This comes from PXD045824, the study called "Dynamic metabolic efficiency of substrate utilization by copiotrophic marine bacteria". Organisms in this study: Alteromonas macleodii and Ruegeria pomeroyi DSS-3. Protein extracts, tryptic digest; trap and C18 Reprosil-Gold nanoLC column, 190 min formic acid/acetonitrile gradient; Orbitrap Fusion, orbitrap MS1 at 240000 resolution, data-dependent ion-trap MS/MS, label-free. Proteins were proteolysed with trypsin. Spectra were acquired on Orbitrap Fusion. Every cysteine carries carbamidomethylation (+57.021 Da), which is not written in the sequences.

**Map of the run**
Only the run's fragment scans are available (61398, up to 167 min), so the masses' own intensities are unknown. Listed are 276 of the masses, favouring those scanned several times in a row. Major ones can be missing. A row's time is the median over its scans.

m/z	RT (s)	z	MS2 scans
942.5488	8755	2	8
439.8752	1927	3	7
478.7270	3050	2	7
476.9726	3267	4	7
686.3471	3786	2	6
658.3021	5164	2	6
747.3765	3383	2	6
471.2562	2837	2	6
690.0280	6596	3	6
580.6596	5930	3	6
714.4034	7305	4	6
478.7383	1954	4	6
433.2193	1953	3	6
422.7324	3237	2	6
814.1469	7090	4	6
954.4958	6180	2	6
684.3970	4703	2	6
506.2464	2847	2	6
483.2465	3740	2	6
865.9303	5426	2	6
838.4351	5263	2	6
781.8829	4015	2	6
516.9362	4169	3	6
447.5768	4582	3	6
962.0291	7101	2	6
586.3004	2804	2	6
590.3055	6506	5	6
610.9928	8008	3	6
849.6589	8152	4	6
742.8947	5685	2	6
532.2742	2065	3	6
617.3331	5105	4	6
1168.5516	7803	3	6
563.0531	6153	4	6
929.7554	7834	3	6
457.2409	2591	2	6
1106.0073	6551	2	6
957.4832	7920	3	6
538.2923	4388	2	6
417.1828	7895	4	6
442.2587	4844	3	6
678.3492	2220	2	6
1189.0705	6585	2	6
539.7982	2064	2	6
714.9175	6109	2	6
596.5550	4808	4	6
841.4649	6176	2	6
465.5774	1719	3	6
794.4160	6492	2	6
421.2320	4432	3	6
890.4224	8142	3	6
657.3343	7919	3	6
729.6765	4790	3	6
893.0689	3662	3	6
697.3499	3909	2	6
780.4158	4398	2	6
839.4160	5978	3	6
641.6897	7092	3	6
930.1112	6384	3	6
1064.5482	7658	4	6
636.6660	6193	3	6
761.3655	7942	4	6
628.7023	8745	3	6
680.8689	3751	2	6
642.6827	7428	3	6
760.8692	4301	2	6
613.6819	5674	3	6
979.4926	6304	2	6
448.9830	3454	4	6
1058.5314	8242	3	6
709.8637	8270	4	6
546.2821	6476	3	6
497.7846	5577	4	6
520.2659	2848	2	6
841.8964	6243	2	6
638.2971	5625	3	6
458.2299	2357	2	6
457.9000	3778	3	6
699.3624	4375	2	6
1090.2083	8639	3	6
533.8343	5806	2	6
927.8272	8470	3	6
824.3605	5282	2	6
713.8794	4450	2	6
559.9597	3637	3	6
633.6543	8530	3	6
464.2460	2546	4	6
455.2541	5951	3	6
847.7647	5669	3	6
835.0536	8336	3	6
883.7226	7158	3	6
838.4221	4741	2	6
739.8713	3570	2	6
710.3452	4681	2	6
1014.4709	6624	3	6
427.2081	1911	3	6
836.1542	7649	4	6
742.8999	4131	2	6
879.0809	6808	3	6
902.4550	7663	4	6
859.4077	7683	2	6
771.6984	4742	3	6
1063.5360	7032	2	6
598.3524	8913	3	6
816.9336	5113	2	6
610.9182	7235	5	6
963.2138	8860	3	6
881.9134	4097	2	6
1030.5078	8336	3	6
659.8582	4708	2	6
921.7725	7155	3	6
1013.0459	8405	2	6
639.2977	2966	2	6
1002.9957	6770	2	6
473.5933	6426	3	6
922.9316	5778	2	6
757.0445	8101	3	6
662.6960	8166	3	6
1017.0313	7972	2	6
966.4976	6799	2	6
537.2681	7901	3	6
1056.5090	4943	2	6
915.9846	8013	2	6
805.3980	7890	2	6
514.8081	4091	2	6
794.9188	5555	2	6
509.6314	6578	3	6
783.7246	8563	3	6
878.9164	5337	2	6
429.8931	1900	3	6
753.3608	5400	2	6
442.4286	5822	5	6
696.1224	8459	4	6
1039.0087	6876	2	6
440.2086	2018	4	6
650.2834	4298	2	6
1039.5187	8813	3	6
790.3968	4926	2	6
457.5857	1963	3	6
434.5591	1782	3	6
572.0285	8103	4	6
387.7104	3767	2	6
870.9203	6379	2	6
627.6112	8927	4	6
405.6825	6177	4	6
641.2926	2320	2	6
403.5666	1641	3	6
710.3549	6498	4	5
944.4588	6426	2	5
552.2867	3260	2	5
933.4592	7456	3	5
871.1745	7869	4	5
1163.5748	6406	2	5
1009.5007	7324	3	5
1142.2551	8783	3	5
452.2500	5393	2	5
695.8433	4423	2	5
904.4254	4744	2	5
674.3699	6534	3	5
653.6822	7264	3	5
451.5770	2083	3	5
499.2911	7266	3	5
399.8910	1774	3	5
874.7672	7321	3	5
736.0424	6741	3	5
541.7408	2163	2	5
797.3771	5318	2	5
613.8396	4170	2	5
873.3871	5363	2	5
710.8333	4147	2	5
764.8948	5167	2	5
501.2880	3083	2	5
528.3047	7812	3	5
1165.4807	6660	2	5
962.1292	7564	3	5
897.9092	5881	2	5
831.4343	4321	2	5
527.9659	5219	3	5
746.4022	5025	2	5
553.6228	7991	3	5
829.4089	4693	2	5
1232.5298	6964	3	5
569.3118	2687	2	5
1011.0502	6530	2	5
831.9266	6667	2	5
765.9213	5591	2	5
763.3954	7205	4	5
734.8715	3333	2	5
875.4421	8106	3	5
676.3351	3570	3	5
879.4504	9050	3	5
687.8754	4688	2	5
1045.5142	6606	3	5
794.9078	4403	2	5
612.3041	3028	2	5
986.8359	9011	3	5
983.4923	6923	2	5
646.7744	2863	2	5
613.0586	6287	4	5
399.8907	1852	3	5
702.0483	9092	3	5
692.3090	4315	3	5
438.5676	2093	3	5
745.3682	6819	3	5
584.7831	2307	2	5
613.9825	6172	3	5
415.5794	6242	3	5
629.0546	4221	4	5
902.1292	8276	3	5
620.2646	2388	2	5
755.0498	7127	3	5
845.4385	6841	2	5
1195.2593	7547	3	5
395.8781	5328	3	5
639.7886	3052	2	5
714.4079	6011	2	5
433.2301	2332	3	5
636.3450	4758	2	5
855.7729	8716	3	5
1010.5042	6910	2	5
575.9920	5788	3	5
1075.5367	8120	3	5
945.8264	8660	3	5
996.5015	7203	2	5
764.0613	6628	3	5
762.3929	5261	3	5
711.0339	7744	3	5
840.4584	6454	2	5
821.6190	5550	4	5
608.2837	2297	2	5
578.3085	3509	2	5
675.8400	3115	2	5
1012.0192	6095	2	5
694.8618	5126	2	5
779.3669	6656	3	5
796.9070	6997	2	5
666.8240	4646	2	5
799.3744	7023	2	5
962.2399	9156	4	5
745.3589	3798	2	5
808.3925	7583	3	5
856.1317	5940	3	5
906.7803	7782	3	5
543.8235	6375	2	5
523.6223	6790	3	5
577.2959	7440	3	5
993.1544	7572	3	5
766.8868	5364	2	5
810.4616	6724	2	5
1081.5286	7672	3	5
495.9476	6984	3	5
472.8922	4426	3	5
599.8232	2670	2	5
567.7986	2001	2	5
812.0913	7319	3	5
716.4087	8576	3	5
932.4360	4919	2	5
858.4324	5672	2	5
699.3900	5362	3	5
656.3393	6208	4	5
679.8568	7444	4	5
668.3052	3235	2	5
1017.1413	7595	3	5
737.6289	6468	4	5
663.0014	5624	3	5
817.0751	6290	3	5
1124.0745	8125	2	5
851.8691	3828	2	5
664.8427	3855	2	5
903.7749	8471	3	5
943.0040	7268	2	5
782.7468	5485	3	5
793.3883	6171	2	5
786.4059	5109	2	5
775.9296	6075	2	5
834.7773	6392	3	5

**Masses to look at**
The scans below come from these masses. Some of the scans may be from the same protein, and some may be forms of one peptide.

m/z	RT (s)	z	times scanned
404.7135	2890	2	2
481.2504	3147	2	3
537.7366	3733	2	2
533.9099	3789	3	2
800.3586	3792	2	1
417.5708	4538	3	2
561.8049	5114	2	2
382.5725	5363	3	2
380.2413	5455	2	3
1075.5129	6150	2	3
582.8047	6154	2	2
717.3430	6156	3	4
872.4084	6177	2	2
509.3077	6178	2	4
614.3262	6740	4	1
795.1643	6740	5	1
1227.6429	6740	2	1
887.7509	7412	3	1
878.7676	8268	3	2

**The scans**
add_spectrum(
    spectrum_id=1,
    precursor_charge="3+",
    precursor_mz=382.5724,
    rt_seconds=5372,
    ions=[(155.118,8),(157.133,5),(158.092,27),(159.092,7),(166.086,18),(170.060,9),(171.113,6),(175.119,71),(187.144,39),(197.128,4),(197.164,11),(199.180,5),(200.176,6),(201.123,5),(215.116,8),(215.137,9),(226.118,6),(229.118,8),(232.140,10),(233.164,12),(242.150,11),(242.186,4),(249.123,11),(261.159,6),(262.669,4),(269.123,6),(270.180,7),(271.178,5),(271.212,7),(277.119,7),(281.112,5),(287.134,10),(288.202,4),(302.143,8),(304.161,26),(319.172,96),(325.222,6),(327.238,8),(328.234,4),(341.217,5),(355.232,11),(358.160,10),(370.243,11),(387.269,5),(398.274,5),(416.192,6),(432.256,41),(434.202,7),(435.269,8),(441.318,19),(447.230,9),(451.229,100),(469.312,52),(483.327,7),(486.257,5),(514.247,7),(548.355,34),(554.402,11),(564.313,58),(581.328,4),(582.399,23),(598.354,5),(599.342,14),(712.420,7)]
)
Annotation: 158.092 = y1-NH3 | 171.113 = internal-IG | 175.119 = y1 | 200.176 = a2 | 226.118 = y3++ | 233.164 = internal-LF-CO | 242.150 = internal-IGA | 249.123 = internal-FE-CO | 261.159 = internal-LF | 270.180 = internal-VIG | 277.119 = internal-FE | 287.134 = y2-NH3 | 304.161 = y2 | 341.217 = internal-VIGA | 355.232 = internal-IGAI | 398.274 = b4 | 434.202 = y3-NH3 | 441.318 = a5 | 451.229 = y3 | 469.312 = b5 | 554.402 = a6 | 564.313 = y4 | 582.399 = b6
Putative peptide: KVIGAILFER 99%
Source protein: fructose-bisphosphate aldolase (fda, Q5LS70)
Likely also present: LKLDELISGR (3+), giving 232.140 = y2 | 242.186 = b2 | 319.172 = y3 | 432.256 = y4 | 599.342 = b5 | 712.420 = b6

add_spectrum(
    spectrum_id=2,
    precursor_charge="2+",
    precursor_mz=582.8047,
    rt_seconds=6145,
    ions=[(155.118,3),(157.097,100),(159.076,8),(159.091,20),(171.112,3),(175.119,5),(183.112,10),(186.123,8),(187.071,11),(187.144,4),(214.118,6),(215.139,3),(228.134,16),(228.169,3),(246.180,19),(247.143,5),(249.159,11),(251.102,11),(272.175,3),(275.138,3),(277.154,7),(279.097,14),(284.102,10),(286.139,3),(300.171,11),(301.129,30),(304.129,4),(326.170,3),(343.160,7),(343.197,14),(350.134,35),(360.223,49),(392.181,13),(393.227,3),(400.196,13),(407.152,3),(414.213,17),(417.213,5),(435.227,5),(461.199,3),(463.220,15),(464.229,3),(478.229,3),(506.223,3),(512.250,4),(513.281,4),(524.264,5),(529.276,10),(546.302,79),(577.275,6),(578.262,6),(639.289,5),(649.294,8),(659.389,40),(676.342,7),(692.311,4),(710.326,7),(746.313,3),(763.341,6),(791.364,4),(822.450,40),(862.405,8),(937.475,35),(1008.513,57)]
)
Annotation: 157.097 = b2 | 159.076 = internal-AD-CO | 159.091 = imm W | 171.112 = internal-VA | 186.123 = internal-NV-CO | 187.071 = internal-AD | 214.118 = internal-NV | 228.134 = b3 | 228.169 = y2-H2O | 246.180 = y2 | 249.159 = internal-YL-CO | 251.102 = internal-DY-CO | 272.175 = internal-LW-CO | 277.154 = internal-YL | 279.097 = internal-DY | 286.139 = internal-VAD | 300.171 = internal-LW | 301.129 = internal-WN | 343.160 = b4 | 343.197 = y3-NH3 | 350.134 = internal-ADY | 360.223 = y3 | 392.181 = internal-DYL | 400.196 = internal-WNV | 414.213 = internal-LWN | 463.220 = internal-ADYL | 478.229 = a5 | 506.223 = b5 | 513.281 = internal-LWNV | 529.276 = y4-NH3 | 546.302 = y4 | 577.275 = internal-YLWN | 578.262 = internal-DYLW | 659.389 = y5 | 822.450 = y6 | 937.475 = y7 | 1008.513 = y8
Putative peptide: GVADYLWNVK 99%
Source protein: fructose-bisphosphate aldolase (fda, Q5LS70)

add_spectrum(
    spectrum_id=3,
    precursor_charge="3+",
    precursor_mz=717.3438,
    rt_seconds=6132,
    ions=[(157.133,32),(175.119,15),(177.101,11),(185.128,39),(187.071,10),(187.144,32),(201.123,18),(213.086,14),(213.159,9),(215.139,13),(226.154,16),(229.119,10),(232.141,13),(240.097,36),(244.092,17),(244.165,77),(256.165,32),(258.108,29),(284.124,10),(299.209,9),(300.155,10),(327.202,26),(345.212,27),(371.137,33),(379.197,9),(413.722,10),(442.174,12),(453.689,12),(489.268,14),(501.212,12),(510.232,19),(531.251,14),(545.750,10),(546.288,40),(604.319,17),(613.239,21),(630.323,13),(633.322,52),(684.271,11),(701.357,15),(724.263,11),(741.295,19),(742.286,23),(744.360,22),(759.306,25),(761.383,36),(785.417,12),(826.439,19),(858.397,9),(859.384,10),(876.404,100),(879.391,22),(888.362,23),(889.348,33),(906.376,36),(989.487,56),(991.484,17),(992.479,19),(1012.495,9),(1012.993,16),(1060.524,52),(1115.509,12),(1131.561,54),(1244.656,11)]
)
Annotation: 157.133 = internal-IA-CO | 185.128 = internal-IA | 201.123 = internal-LD-CO | 226.154 = y2-H2O | 229.119 = internal-LD | 240.097 = b2-H2O | 244.092 = internal-DQ | 244.165 = y2 | 256.165 = internal-IAA | 258.108 = b2 | 300.155 = internal-ALD | 327.202 = y3-H2O | 345.212 = y3 | 371.137 = b3-H2O | 442.174 = b4-H2O | 489.268 = y5 | 546.288 = y6 | 613.239 = b6-H2O | 633.322 = y7 | 684.271 = b7-H2O | 741.295 = b8-H2O | 742.286 = b8-NH3 | 759.306 = b8 | 761.383 = y8 | 858.397 = y9-H2O | 859.384 = y9-NH3 | 876.404 = y9 | 888.362 = b9-H2O | 889.348 = b9-NH3 | 906.376 = b9 | 989.487 = y10 | 1060.524 = y11 | 1131.561 = y12 | 1244.656 = y13
Putative peptide: EQMANGAGFIAALDQSGGSTPK 99%
Source protein: fructose-bisphosphate aldolase (fda, Q5LS70)

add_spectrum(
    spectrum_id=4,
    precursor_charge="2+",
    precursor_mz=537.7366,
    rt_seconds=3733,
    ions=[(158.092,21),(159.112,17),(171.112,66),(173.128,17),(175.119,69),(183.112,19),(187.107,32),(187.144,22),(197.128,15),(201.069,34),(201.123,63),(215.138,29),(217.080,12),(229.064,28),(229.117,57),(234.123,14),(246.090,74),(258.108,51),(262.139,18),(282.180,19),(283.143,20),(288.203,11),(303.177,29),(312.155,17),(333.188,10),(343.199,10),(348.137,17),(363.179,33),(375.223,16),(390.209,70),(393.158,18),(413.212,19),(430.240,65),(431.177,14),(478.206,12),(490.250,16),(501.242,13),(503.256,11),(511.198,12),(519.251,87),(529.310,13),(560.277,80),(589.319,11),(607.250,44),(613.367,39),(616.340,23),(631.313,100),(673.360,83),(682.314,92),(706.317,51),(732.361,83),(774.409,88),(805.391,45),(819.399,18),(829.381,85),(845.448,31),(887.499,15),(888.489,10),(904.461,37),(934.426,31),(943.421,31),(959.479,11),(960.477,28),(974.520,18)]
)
Annotation: 158.092 = y1-NH3 | 175.119 = y1 | 229.064 = b2-NH3 | 246.090 = b2 | 333.188 = y3 | 390.209 = y4 | 393.158 = b3 | 501.242 = y5-H2O | 519.251 = y5 | 682.314 = y6 | 829.381 = y7 | 943.421 = y8
Putative peptide: MNFYEGSAR 99%
Source protein: Choline sulfatase (betC-1, Q5LUH1)
Likely also present: AVVSEVDIDK (2+), giving 171.112 = b2 | 262.139 = y2 | 375.223 = y3 | 490.250 = y4 | 589.319 = y5 | 805.391 = y7 | 904.461 = y8

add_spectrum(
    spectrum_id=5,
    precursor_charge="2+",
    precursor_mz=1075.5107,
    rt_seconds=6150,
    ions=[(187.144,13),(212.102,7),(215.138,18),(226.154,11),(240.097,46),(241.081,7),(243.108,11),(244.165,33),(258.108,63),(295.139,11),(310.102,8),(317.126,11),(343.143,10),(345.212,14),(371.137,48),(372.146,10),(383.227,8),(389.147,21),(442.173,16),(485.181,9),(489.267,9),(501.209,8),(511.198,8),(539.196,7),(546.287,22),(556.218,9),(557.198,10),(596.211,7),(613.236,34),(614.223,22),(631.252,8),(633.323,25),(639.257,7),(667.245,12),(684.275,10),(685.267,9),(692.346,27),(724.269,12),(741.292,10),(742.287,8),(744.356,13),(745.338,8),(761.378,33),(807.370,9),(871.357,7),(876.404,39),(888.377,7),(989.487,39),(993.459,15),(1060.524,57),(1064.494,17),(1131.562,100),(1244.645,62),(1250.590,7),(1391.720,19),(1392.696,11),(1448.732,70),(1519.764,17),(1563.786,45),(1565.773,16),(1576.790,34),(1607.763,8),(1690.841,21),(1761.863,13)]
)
Same neutral mass as scan 3, in a different charge state and at about the same time. The peaks in common include that scan's y6, y7, y8, y9, y10, y11, y12 and y13.
Annotation: 226.154 = y2-H2O | 240.097 = b2-H2O | 241.081 = b2-NH3 | 243.108 = internal-ANG | 244.165 = y2 | 258.108 = b2 | 317.126 = internal-MAN | 345.212 = y3 | 371.137 = b3-H2O | 389.147 = b3 | 442.173 = b4-H2O | 489.267 = y5 | 546.287 = y6 | 556.218 = b5-H2O | 557.198 = b5-NH3 | 613.236 = b6-H2O | 614.223 = b6-NH3 | 631.252 = b6 | 633.323 = y7 | 684.275 = b7-H2O | 685.267 = b7-NH3 | 741.292 = b8-H2O | 742.287 = b8-NH3 | 744.356 = y8-NH3 | 761.378 = y8 | 876.404 = y9 | 989.487 = y10 | 1060.524 = y11 | 1131.562 = y12 | 1244.645 = y13 | 1391.720 = y14 | 1448.732 = y15 | 1519.764 = y16 | 1576.790 = y17 | 1690.841 = y18 | 1761.863 = y19
Putative peptide: EQMANGAGFIAALDQSGGSTPK 99%
Source protein: fructose-bisphosphate aldolase (fda, Q5LS70)

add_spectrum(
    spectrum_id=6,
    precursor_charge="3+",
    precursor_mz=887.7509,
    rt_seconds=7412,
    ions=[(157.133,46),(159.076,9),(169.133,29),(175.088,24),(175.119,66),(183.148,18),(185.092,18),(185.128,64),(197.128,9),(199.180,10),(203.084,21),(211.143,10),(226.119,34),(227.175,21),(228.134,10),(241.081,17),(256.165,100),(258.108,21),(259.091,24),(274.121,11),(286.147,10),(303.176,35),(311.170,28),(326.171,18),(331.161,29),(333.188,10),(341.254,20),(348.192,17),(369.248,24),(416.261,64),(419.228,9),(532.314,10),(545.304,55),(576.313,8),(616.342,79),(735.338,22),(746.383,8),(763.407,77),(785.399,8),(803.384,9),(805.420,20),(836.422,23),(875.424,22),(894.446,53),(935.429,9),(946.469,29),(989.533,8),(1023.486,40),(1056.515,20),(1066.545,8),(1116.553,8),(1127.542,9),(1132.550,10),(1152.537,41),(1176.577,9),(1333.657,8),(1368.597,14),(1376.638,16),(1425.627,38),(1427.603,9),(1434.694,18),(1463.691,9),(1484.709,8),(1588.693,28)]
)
Annotation: 157.133 = a2 | 175.119 = y1 | 185.128 = b2 | 241.081 = internal-EE-H2O | 256.165 = b3 | 258.108 = internal-DAA | 259.091 = internal-EE | 286.147 = y2-NH3 | 303.176 = y2 | 341.254 = a4 | 348.192 = internal-ALY | 369.248 = b4 | 416.261 = y3 | 532.314 = b5 | 545.304 = y4 | 616.342 = y5 | 746.383 = y6-NH3 | 763.407 = y6 | 894.446 = y7 | 1023.486 = y8 | 1152.537 = y9 | 1368.597 = y11 | 1425.627 = y12 | 1588.693 = y13
Putative peptide: ALALYGVDAAQYGSEEEMFAEIQR 99%
Source protein: fructose-bisphosphate aldolase (fda, Q5LS70)

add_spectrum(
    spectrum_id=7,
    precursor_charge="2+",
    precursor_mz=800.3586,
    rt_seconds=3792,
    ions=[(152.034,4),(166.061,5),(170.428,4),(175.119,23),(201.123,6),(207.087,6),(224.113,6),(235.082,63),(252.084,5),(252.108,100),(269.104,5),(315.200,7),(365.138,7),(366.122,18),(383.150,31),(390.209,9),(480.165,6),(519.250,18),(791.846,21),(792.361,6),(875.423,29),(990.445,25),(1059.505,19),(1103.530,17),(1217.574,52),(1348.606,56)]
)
Annotation: 175.119 = y1 | 224.113 = a2 | 235.082 = b2-NH3 | 252.108 = b2 | 269.104 = internal-HM | 365.138 = b3-H2O | 366.122 = b3-NH3 | 383.150 = b3 | 390.209 = y3 | 480.165 = b4-NH3 | 519.250 = y4 | 791.846 = precursor-NH3++ | 875.423 = y7 | 990.445 = y8 | 1103.530 = y9 | 1217.574 = y10 | 1348.606 = y11
Putative peptide: NHMNLDNLEESQR 99%
Source protein: Choline sulfatase (betC-1, Q5LUH1)

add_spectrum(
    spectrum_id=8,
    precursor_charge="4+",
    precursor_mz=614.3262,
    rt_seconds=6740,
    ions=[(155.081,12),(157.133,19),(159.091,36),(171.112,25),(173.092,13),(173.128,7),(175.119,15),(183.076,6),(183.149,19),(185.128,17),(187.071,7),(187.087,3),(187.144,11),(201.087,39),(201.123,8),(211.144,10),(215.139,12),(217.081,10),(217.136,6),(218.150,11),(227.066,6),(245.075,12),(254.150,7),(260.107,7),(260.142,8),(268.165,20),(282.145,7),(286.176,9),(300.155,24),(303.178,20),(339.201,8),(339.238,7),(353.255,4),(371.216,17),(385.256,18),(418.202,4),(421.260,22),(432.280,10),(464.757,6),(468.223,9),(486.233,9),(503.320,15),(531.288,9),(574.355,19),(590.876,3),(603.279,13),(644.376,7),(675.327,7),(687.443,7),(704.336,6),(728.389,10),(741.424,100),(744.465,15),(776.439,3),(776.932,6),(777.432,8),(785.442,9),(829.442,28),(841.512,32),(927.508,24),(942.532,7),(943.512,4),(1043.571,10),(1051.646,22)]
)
Annotation: 171.112 = b2 | 201.123 = y2-NH3 | 218.150 = y2 | 268.165 = internal-IPG | 282.145 = b3-H2O | 286.176 = internal-ATL | 300.155 = b3 | 339.201 = internal-PGLA | 339.238 = internal-KPI | 421.260 = y9++ | 432.280 = y4 | 503.320 = y5 | 574.355 = y6 | 687.443 = y7 | 744.465 = y8 | 776.439 = y15-H2O++ | 776.932 = y15-NH3++ | 777.432 = y15-NH3++ isotope | 785.442 = y15++ | 841.512 = y9 | 1051.646 = y11
Putative peptide: GLEDEANGVQMMKPIPGLAATLAK 90%
Source protein: fructose-bisphosphate aldolase (fda, Q5LS70)
Likely also present: EAVWPLLDAGR (2+), giving 175.119 = y1 | 201.087 = b2 | 303.178 = y3 | 418.202 = y4 | 486.233 = b4 | 531.288 = y5 | 644.376 = y6 | 741.424 = y7 | 927.508 = y8

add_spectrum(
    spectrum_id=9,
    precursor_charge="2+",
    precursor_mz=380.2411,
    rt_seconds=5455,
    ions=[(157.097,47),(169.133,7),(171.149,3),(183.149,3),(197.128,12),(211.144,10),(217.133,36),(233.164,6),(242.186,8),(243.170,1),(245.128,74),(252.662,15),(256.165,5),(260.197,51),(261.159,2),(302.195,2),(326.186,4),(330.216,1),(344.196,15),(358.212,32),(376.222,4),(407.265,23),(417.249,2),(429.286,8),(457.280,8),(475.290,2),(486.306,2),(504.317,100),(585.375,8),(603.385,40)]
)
Annotation: 157.097 = b2 | 169.133 = internal-VP-CO | 197.128 = internal-VP | 217.133 = internal-PF-CO | 233.164 = internal-FL-CO | 242.186 = y2-H2O | 243.170 = y2-NH3 | 245.128 = internal-PF | 252.662 = y4++ | 256.165 = b3 | 260.197 = y2 | 261.159 = internal-FL | 302.195 = y5++ | 344.196 = internal-VPF | 358.212 = internal-PFL | 407.265 = y3 | 457.280 = internal-VPFL | 486.306 = y4-H2O | 504.317 = y4 | 603.385 = y5
Putative peptide: GVVPFLK 99%
Source protein: fructose-bisphosphate aldolase (fda, Q5LS70)

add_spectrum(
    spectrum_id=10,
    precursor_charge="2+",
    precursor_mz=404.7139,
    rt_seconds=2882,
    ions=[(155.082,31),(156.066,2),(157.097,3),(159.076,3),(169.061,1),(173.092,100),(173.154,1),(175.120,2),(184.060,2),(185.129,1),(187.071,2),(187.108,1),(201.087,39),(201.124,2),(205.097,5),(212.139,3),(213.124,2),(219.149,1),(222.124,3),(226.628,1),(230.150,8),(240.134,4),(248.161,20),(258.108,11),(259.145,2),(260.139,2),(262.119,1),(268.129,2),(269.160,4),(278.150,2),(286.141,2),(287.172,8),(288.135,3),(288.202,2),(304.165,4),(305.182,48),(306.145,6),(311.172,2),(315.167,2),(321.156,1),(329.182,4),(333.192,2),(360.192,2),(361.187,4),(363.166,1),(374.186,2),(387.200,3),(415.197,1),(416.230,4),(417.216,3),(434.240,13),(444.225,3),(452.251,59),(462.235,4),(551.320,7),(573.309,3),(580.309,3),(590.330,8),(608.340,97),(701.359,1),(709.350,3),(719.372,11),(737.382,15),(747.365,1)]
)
Annotation: 157.097 = internal-GV | 159.076 = internal-GT | 169.061 = internal-EG-H2O | 173.092 = a2 | 187.071 = internal-EG | 201.087 = b2 | 205.097 = internal-FG | 226.628 = y4++ | 230.150 = y2-H2O | 248.161 = y2 | 258.108 = b3 | 268.129 = internal-EGV-H2O | 286.141 = internal-EGV | 287.172 = y3-H2O | 288.135 = internal-FGT-H2O | 304.165 = internal-GVF | 305.182 = y3 | 306.145 = internal-FGT | 360.192 = y7-H2O++ | 361.187 = internal-GVFG | 434.240 = y4-H2O | 452.251 = y4 | 551.320 = y5 | 590.330 = y6-H2O | 608.340 = y6 | 719.372 = y7-H2O | 737.382 = y7
Putative peptide: AEGVFGTK 99%
Source protein: fructose-bisphosphate aldolase (fda, Q5LS70)

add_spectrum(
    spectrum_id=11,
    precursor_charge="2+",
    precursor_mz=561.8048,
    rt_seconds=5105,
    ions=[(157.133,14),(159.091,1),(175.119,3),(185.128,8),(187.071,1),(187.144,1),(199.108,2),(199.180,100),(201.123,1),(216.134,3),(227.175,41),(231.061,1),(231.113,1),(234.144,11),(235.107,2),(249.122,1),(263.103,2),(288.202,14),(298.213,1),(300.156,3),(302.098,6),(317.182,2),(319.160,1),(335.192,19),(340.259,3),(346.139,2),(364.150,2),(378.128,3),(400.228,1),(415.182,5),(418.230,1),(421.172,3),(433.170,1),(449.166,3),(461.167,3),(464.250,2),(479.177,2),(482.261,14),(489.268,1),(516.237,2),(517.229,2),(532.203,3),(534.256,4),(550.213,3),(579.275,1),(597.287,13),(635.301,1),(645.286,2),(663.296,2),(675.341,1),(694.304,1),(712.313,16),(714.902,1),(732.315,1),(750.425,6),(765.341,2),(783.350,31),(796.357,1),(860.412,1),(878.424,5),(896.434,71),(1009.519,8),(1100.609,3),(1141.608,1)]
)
Annotation: 157.133 = internal-LA-CO | 185.128 = internal-LA | 187.071 = internal-AD | 199.180 = a2 | 216.134 = y2-H2O | 227.175 = b2 | 231.061 = internal-DD | 231.113 = internal-FT-H2O | 234.144 = y2 | 235.107 = internal-DF-CO | 249.122 = internal-FT | 263.103 = internal-DF | 298.213 = internal-ILA | 300.156 = internal-LAD | 302.098 = internal-ADD | 317.182 = y3-H2O | 335.192 = y3 | 340.259 = b3 | 346.139 = internal-DFT-H2O | 364.150 = internal-DFT | 378.128 = internal-DDF | 415.182 = internal-LADD | 449.166 = internal-ADDF | 464.250 = y4-H2O | 479.177 = internal-DDFT | 482.261 = y4 | 579.275 = y5-H2O | 597.287 = y5 | 694.304 = y6-H2O | 712.313 = y6 | 765.341 = y7-H2O | 783.350 = y7 | 878.424 = y8-H2O | 896.434 = y8 | 1009.519 = y9
Putative peptide: IILADDFTSK 99%
Source protein: fructose-bisphosphate aldolase (fda, Q5LS70)

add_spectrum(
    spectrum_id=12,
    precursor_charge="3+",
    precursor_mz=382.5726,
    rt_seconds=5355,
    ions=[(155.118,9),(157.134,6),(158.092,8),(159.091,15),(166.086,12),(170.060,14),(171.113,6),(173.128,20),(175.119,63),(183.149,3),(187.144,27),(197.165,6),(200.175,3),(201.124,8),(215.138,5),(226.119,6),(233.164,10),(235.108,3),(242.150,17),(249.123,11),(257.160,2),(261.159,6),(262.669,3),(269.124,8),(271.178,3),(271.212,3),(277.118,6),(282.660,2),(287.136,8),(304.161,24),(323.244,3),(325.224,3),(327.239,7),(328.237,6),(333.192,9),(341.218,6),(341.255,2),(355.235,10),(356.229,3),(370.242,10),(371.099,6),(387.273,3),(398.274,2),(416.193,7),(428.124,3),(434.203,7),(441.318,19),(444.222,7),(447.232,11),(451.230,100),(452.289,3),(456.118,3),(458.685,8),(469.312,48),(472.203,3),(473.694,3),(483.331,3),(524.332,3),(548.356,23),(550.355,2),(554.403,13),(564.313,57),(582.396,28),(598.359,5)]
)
The same precursor as scan 1 and at about the same time. Shared peaks include that scan's b4, b5, b6, y1, y2, y3, y3++ and y4.
Annotation: 158.092 = y1-NH3 | 171.113 = internal-IG | 175.119 = y1 | 200.175 = a2 | 226.119 = y3++ | 233.164 = internal-LF-CO | 242.150 = internal-IGA | 249.123 = internal-FE-CO | 261.159 = internal-LF | 277.118 = internal-FE | 282.660 = y4++ | 287.136 = y2-NH3 | 304.161 = y2 | 323.244 = b3-H2O | 341.218 = internal-VIGA | 341.255 = b3 | 355.235 = internal-IGAI | 398.274 = b4 | 434.203 = y3-NH3 | 441.318 = a5 | 451.230 = y3 | 452.289 = b5-NH3 | 469.312 = b5 | 554.403 = a6 | 564.313 = y4 | 582.396 = b6
Putative peptide: KVIGAILFER 99%
Source protein: fructose-bisphosphate aldolase (fda, Q5LS70)

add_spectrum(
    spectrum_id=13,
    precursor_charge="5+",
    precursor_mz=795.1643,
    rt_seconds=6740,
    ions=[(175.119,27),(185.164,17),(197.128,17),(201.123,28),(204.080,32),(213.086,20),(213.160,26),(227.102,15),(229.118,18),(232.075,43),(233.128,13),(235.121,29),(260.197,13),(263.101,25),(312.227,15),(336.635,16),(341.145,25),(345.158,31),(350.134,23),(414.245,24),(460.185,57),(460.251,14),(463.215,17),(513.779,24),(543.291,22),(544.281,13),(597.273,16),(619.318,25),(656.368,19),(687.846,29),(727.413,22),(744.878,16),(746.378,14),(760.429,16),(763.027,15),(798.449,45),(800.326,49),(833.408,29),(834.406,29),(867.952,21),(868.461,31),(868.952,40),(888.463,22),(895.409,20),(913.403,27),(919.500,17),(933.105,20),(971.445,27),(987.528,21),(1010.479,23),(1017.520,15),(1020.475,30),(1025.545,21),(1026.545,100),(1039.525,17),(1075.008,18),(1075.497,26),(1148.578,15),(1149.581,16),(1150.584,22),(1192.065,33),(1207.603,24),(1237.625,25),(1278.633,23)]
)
Annotation: 175.119 = y1 | 204.080 = a2 | 232.075 = b2 | 341.145 = internal-PDQ | 345.158 = b3 | 460.185 = b4 | 619.318 = y11++ | 687.846 = y12++ | 760.429 = y7 | 800.326 = b7 | 895.409 = y24+++ | 913.403 = b8 | 933.105 = y25+++ | 971.445 = y26+++ | 1010.479 = y18++ | 1020.475 = y27+++ | 1025.545 = y9 | 1075.008 = y19++ | 1192.065 = y21++ | 1237.625 = y11
Putative peptide: CALDPDQLFDLDADPHEMTNLADHPDHQGTVQSLR 90%
Source protein: Choline sulfatase (betC-1, Q5LUH1)

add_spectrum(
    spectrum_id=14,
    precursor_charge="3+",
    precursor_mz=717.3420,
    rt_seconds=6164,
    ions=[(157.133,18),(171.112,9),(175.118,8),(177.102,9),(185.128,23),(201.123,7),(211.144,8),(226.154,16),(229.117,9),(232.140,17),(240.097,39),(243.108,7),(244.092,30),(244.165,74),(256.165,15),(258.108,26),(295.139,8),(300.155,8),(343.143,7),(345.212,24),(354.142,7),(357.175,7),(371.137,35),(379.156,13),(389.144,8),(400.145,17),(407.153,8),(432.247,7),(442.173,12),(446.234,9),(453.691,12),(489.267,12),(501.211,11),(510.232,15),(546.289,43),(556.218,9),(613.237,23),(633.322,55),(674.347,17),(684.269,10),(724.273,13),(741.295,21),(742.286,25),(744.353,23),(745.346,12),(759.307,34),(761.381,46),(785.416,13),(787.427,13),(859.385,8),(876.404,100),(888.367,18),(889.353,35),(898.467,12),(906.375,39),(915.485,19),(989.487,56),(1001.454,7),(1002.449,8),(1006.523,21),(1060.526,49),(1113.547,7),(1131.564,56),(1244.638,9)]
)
Same neutral mass as scan 5, at another charge and at about the same time. The peaks in common include that scan's y6, y7, y8, y9, y10, y11, y12 and y13.
Annotation: 157.133 = internal-IA-CO | 185.128 = internal-IA | 201.123 = internal-LD-CO | 226.154 = y2-H2O | 229.117 = internal-LD | 240.097 = b2-H2O | 243.108 = internal-ANG | 244.092 = internal-DQ | 244.165 = y2 | 256.165 = internal-IAA | 258.108 = b2 | 300.155 = internal-ALD | 345.212 = y3 | 357.175 = internal-LDQ | 371.137 = b3-H2O | 389.144 = b3 | 432.247 = y4 | 442.173 = b4-H2O | 489.267 = y5 | 546.289 = y6 | 556.218 = b5-H2O | 613.237 = b6-H2O | 633.322 = y7 | 684.269 = b7-H2O | 741.295 = b8-H2O | 742.286 = b8-NH3 | 744.353 = y8-NH3 | 759.307 = b8 | 761.381 = y8 | 859.385 = y9-NH3 | 876.404 = y9 | 888.367 = b9-H2O | 889.353 = b9-NH3 | 906.375 = b9 | 989.487 = y10 | 1001.454 = b10-H2O | 1002.449 = b10-H2O isotope | 1060.526 = y11 | 1113.547 = y12-H2O | 1131.564 = y12 | 1244.638 = y13
Putative peptide: EQMANGAGFIAALDQSGGSTPK 99%
Source protein: fructose-bisphosphate aldolase (fda, Q5LS70)

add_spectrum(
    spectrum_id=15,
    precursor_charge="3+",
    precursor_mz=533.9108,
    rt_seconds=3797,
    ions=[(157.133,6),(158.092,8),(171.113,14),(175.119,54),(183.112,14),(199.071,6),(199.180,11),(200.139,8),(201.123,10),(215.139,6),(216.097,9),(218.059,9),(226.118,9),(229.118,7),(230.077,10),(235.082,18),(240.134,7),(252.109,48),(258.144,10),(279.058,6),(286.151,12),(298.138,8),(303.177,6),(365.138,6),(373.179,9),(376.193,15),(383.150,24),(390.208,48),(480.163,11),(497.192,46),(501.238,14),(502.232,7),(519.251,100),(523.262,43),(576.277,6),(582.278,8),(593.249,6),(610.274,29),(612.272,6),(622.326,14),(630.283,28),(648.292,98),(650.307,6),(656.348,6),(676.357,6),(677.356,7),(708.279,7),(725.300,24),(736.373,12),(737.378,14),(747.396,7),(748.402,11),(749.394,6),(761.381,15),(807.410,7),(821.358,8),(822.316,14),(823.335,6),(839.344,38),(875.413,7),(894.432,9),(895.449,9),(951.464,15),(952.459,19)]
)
The same neutral mass as scan 7, in a different charge state and at about the same time. The peaks in common include scan 7's b2, b3, y1, y3, y4 and y7.
Annotation: 158.092 = y1-NH3 | 175.119 = y1 | 201.123 = internal-LD-CO | 216.097 = internal-SQ | 229.118 = internal-LD | 230.077 = internal-DN | 235.082 = b2-NH3 | 252.109 = b2 | 286.151 = y2-NH3 | 303.177 = y2 | 365.138 = b3-H2O | 373.179 = y3-NH3 | 383.150 = b3 | 390.208 = y3 | 480.163 = b4-NH3 | 497.192 = b4 | 501.238 = y4-H2O | 519.251 = y4 | 582.278 = a5 | 593.249 = b5-NH3 | 610.274 = b5 | 630.283 = y5-H2O | 648.292 = y5 | 708.279 = b6-NH3 | 725.300 = b6 | 761.381 = y6 | 822.316 = b7-NH3 | 839.344 = b7 | 875.413 = y7
Putative peptide: NHMNLDNLEESQR 99%
Source protein: Choline sulfatase (betC-1, Q5LUH1)
Likely also present: LGSANVFSNR (2+), giving 171.113 = b2 | 258.144 = b3 | 376.193 = y3 | 523.262 = y4 | 622.326 = y5 | 736.373 = y6 | 807.410 = y7 | 951.464 = y9

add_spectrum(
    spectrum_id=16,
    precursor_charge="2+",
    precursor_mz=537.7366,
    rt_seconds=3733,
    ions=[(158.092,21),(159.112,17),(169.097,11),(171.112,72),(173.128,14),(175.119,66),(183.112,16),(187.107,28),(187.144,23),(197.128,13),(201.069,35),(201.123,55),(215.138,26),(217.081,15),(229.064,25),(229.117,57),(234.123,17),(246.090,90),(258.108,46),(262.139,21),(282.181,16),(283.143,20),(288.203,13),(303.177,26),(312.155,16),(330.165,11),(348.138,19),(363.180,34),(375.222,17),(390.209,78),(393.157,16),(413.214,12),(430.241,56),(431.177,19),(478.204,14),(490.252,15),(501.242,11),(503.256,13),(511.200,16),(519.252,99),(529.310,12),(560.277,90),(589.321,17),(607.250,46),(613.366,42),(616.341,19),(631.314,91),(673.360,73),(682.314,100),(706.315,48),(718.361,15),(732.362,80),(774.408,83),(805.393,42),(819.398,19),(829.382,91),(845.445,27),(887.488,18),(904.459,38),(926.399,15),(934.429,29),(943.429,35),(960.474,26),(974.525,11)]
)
The same precursor as scan 4 and at about the same time. Recurring here: scan 4's b2, b3, y1, y4, y5, y6, y7 and y8.
Annotation: 158.092 = y1-NH3 | 175.119 = y1 | 229.064 = b2-NH3 | 246.090 = b2 | 390.209 = y4 | 393.157 = b3 | 501.242 = y5-H2O | 519.252 = y5 | 682.314 = y6 | 829.382 = y7 | 926.399 = y8-NH3 | 943.429 = y8
Putative peptide: MNFYEGSAR 99%
Source protein: Choline sulfatase (betC-1, Q5LUH1)
Likely also present: AVVSEVDIDK (2+), giving 171.112 = b2 | 262.139 = y2 | 375.222 = y3 | 490.252 = y4 | 589.321 = y5 | 718.361 = y6 | 805.393 = y7 | 904.459 = y8

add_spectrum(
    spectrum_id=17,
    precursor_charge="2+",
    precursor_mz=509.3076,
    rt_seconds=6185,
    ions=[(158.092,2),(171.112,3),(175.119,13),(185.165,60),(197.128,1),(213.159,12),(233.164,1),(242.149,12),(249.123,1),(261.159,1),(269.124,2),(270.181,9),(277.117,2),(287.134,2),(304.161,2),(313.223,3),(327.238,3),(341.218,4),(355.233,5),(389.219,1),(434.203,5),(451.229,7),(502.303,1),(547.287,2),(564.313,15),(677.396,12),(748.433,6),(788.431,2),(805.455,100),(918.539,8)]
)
Against scan 1, the neutral mass is about 128.09 Da lighter. The peaks in common include that scan's y1, y2, y3 and y4. Moved by the same mass: scan 1's b4 to 270.181 (b3 here), b5 to 341.218 (b4 here).
Annotation: 158.092 = y1-NH3 | 171.112 = internal-IG | 175.119 = y1 | 185.165 = a2 | 213.159 = b2 | 233.164 = internal-LF-CO | 242.149 = internal-IGA | 249.123 = internal-FE-CO | 261.159 = internal-LF | 270.181 = b3 | 277.117 = internal-FE | 287.134 = y2-NH3 | 304.161 = y2 | 313.223 = a4 | 341.218 = b4 | 355.233 = internal-IGAI | 434.203 = y3-NH3 | 451.229 = y3 | 547.287 = y4-NH3 | 564.313 = y4 | 677.396 = y5 | 748.433 = y6 | 788.431 = y7-NH3 | 805.455 = y7 | 918.539 = y8
Putative peptide: VIGAILFER 99%
Source protein: fructose-bisphosphate aldolase (fda, Q5LS70)

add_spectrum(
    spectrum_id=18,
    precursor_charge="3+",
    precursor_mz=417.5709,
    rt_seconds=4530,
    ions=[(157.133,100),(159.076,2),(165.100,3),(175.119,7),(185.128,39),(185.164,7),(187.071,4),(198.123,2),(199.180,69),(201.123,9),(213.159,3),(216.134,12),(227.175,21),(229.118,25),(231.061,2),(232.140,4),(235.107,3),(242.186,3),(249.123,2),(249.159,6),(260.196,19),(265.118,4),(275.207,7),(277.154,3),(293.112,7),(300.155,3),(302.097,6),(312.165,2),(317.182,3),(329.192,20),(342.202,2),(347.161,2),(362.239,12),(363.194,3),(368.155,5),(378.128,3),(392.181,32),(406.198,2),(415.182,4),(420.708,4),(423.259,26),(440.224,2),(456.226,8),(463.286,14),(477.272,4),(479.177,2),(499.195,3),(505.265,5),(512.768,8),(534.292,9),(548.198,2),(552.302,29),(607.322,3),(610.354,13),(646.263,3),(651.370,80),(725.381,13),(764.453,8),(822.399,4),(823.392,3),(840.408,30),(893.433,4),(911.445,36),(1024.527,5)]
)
Relative to scan 11, the neutral mass is about 128.10 Da heavier. Recurring here: scan 11's b2. Moved by the same mass: that scan's y2 to 362.239 (y3 here), y3 to 463.286 (y4 here), y4 to 610.354 (y5 here), y5 to 725.381 (y6 here), y6 to 840.408 (y7 here).
Annotation: 199.180 = a2 | 227.175 = b2 | 275.207 = y2 | 300.155 = internal-LAD | 302.097 = internal-ADD | 317.182 = internal-TSK | 362.239 = y3 | 363.194 = y6++ | 378.128 = internal-DDF | 415.182 = internal-LADD | 420.708 = y7++ | 456.226 = y8++ | 463.286 = y4 | 479.177 = internal-DDFT | 512.768 = y9++ | 610.354 = y5 | 725.381 = y6 | 822.399 = y7-H2O | 840.408 = y7 | 893.433 = y8-H2O | 911.445 = y8 | 1024.527 = y9
Putative peptide: IILADDFTSKK 99%
Source protein: fructose-bisphosphate aldolase (fda, Q5LS70)
Likely also present: ALVEYLK (2+), giving 185.128 = b2 | 260.196 = y2 | 423.259 = y3 | 552.302 = y4 | 651.370 = y5 | 764.453 = y6

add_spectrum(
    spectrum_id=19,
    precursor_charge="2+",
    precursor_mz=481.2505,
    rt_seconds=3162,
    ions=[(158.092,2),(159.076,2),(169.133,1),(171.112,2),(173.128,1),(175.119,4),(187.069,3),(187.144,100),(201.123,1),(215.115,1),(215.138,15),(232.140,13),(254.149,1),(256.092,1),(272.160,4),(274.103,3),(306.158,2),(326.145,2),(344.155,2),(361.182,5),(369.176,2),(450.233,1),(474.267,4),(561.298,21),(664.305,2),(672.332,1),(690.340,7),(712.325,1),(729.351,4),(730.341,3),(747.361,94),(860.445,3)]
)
Annotation: 158.092 = y1-NH3 | 159.076 = internal-GE-CO | 171.112 = internal-LG | 173.128 = internal-SI-CO | 175.119 = y1 | 187.069 = internal-GE | 187.144 = a2 | 201.123 = internal-SI | 215.115 = y2-NH3 | 215.138 = b2 | 232.140 = y2 | 254.149 = b3-H2O | 256.092 = internal-GES-H2O | 272.160 = b3 | 274.103 = internal-GES | 344.155 = y3-NH3 | 361.182 = y3 | 474.267 = y4 | 561.298 = y5 | 672.332 = y6-H2O | 690.340 = y6 | 729.351 = y7-H2O | 730.341 = y7-NH3 | 747.361 = y7 | 860.445 = y8
Putative peptide: TLGESIEGR 99%
Source protein: fructose-bisphosphate aldolase (fda, Q5LS70)

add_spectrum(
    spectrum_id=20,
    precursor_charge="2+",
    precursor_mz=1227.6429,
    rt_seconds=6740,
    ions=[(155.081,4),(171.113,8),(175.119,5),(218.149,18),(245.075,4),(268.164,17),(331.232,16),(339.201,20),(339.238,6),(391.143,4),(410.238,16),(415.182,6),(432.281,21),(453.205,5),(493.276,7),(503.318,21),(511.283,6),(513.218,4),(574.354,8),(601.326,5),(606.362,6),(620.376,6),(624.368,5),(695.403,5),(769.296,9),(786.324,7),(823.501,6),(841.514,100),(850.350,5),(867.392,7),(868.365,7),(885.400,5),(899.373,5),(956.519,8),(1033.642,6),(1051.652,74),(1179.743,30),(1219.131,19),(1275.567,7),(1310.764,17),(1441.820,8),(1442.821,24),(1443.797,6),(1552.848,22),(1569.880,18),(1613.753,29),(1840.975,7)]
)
Same neutral mass as scan 8, at another charge and at about the same time. The peaks in common include that scan's b2, y2, y4, y5, y6, y9 and y11.
Annotation: 155.081 = internal-PG | 171.113 = b2 | 218.149 = y2 | 245.075 = internal-ED | 268.164 = internal-IPG | 331.232 = y3 | 339.201 = internal-PGLA | 339.238 = internal-KPI | 391.143 = internal-QMM | 410.238 = internal-PGLAA | 415.182 = b4 | 432.281 = y4 | 503.318 = y5 | 511.283 = internal-PGLAAT | 574.354 = y6 | 769.296 = b8-NH3 | 786.324 = b8 | 823.501 = y9-H2O | 841.514 = y9 | 867.392 = b9-H2O | 868.365 = b9-NH3 | 885.400 = b9 | 1033.642 = y11-H2O | 1051.652 = y11 | 1179.743 = y12 | 1219.131 = precursor-NH3++ | 1441.820 = y14 | 1552.848 = y15-NH3 | 1569.880 = y15 | 1613.753 = b15
Putative peptide: GLEDEANGVQMMKPIPGLAATLAK 99%
Source protein: fructose-bisphosphate aldolase (fda, Q5LS70)

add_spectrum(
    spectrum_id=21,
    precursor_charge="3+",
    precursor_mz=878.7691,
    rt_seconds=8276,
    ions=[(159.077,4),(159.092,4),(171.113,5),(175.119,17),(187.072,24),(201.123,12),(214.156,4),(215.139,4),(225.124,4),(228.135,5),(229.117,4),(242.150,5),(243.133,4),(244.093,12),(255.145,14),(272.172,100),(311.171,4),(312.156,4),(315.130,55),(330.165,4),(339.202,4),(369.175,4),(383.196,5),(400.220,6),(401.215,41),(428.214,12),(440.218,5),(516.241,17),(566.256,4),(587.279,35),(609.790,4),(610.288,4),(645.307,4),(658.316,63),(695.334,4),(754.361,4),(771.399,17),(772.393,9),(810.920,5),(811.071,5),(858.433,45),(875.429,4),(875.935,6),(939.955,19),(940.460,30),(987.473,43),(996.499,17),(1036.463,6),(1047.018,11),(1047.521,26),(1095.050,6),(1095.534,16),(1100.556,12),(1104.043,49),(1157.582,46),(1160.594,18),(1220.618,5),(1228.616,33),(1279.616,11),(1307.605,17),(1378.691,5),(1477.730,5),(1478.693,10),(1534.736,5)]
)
Annotation: none
Putative peptide: no confident match

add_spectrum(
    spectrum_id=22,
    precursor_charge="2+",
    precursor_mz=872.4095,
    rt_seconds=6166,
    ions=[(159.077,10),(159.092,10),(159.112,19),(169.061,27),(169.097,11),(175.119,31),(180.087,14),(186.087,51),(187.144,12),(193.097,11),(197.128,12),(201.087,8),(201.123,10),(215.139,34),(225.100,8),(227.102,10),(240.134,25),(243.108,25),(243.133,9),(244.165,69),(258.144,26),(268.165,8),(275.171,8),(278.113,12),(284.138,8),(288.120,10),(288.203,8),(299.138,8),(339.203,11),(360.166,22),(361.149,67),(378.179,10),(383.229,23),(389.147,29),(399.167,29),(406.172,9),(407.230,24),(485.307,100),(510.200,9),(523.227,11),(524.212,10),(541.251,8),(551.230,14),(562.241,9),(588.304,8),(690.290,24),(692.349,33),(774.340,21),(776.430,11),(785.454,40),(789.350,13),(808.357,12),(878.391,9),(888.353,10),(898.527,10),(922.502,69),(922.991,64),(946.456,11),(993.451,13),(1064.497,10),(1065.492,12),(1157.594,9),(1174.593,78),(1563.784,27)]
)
Annotation: 159.092 = imm W | 169.061 = b2-NH3 | 186.087 = b2 | 225.100 = b3-H2O | 243.108 = b3 | 258.144 = y2-NH3 | 275.171 = y2 | 278.113 = internal-GGY | 339.203 = internal-QPL | 378.179 = a4 | 389.147 = b4-NH3 | 399.167 = internal-PWD | 406.172 = b4 | 485.307 = y4 | 690.290 = internal-PWDYQ | 776.430 = y6 | 1174.593 = y9
Putative peptide: QGGYYPWDYQPLQK via the M+1 peak 99%
Source protein: Choline sulfatase (betC-1, Q5LUH1)

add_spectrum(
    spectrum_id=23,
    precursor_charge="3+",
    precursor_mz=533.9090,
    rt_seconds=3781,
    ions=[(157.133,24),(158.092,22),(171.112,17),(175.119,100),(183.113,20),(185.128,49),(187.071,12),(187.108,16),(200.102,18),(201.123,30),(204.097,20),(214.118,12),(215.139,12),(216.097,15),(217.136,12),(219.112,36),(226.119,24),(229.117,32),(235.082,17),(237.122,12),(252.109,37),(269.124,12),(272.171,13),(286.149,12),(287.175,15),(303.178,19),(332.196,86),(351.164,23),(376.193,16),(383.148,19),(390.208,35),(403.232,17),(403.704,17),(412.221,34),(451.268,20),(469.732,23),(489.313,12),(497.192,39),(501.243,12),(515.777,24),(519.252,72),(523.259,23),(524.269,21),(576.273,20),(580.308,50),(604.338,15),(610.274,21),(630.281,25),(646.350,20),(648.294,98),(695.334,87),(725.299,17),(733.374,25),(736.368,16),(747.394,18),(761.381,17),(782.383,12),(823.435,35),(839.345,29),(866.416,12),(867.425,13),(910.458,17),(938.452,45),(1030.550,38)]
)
The same neutral mass as scan 7, in a different charge state and at about the same time. Recurring here: scan 7's b2, b3, y1, y3 and y4.
Annotation: 158.092 = y1-NH3 | 175.119 = y1 | 235.082 = b2-NH3 | 252.109 = b2 | 286.149 = y2-NH3 | 303.178 = y2 | 383.148 = b3 | 390.208 = y3 | 497.192 = b4 | 501.243 = y4-H2O | 519.252 = y4 | 610.274 = b5 | 630.281 = y5-H2O | 648.294 = y5 | 725.299 = b6 | 761.381 = y6 | 839.345 = b7
Putative peptide: NHMNLDNLEESQR 99%
Source protein: Choline sulfatase (betC-1, Q5LUH1)

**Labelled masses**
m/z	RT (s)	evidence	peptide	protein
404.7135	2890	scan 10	AEGVFGTK	fda
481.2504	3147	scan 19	TLGESIEGR	fda
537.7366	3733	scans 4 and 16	MNFYEGSAR	betC-1
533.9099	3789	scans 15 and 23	NHMNLDNLEESQR	betC-1
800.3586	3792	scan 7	NHMNLDNLEESQR	betC-1
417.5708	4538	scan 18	IILADDFTSKK	fda
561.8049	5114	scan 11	IILADDFTSK	fda
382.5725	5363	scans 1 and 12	KVIGAILFER	fda
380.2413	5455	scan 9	GVVPFLK	fda
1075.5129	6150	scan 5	EQMANGAGFIAALDQSGGSTPK	fda
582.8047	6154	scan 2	GVADYLWNVK	fda
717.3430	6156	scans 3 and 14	EQMANGAGFIAALDQSGGSTPK	fda
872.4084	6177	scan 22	QGGYYPWDYQPLQK via the M+1 peak	betC-1
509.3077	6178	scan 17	VIGAILFER	fda
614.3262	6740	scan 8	GLEDEANGVQMMKPIPGLAATLAK	fda
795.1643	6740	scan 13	CALDPDQLFDLDADPHEMTNLADHPDHQGTVQSLR	betC-1
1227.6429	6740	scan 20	GLEDEANGVQMMKPIPGLAATLAK	fda
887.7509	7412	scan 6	ALALYGVDAAQYGSEEEMFAEIQR	fda
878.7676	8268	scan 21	unknown	-

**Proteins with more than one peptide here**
- Scans 1, 2, 3, 5, 6, 8, 9, 10, 11, 12, 14, 17, 18, 19 and 20: 11 peptides of fructose-bisphosphate aldolase (fda, Q5LS70). These scans cover residues 8-53, 58-103 and 107-138 of its 293 residues.
- Scans 4, 7, 13, 15, 16, 22 and 23: 4 peptides of Choline sulfatase (betC-1, Q5LUH1). These scans cover residues 303-311, 398-432, 464-477 and 485-497 of its 502 residues.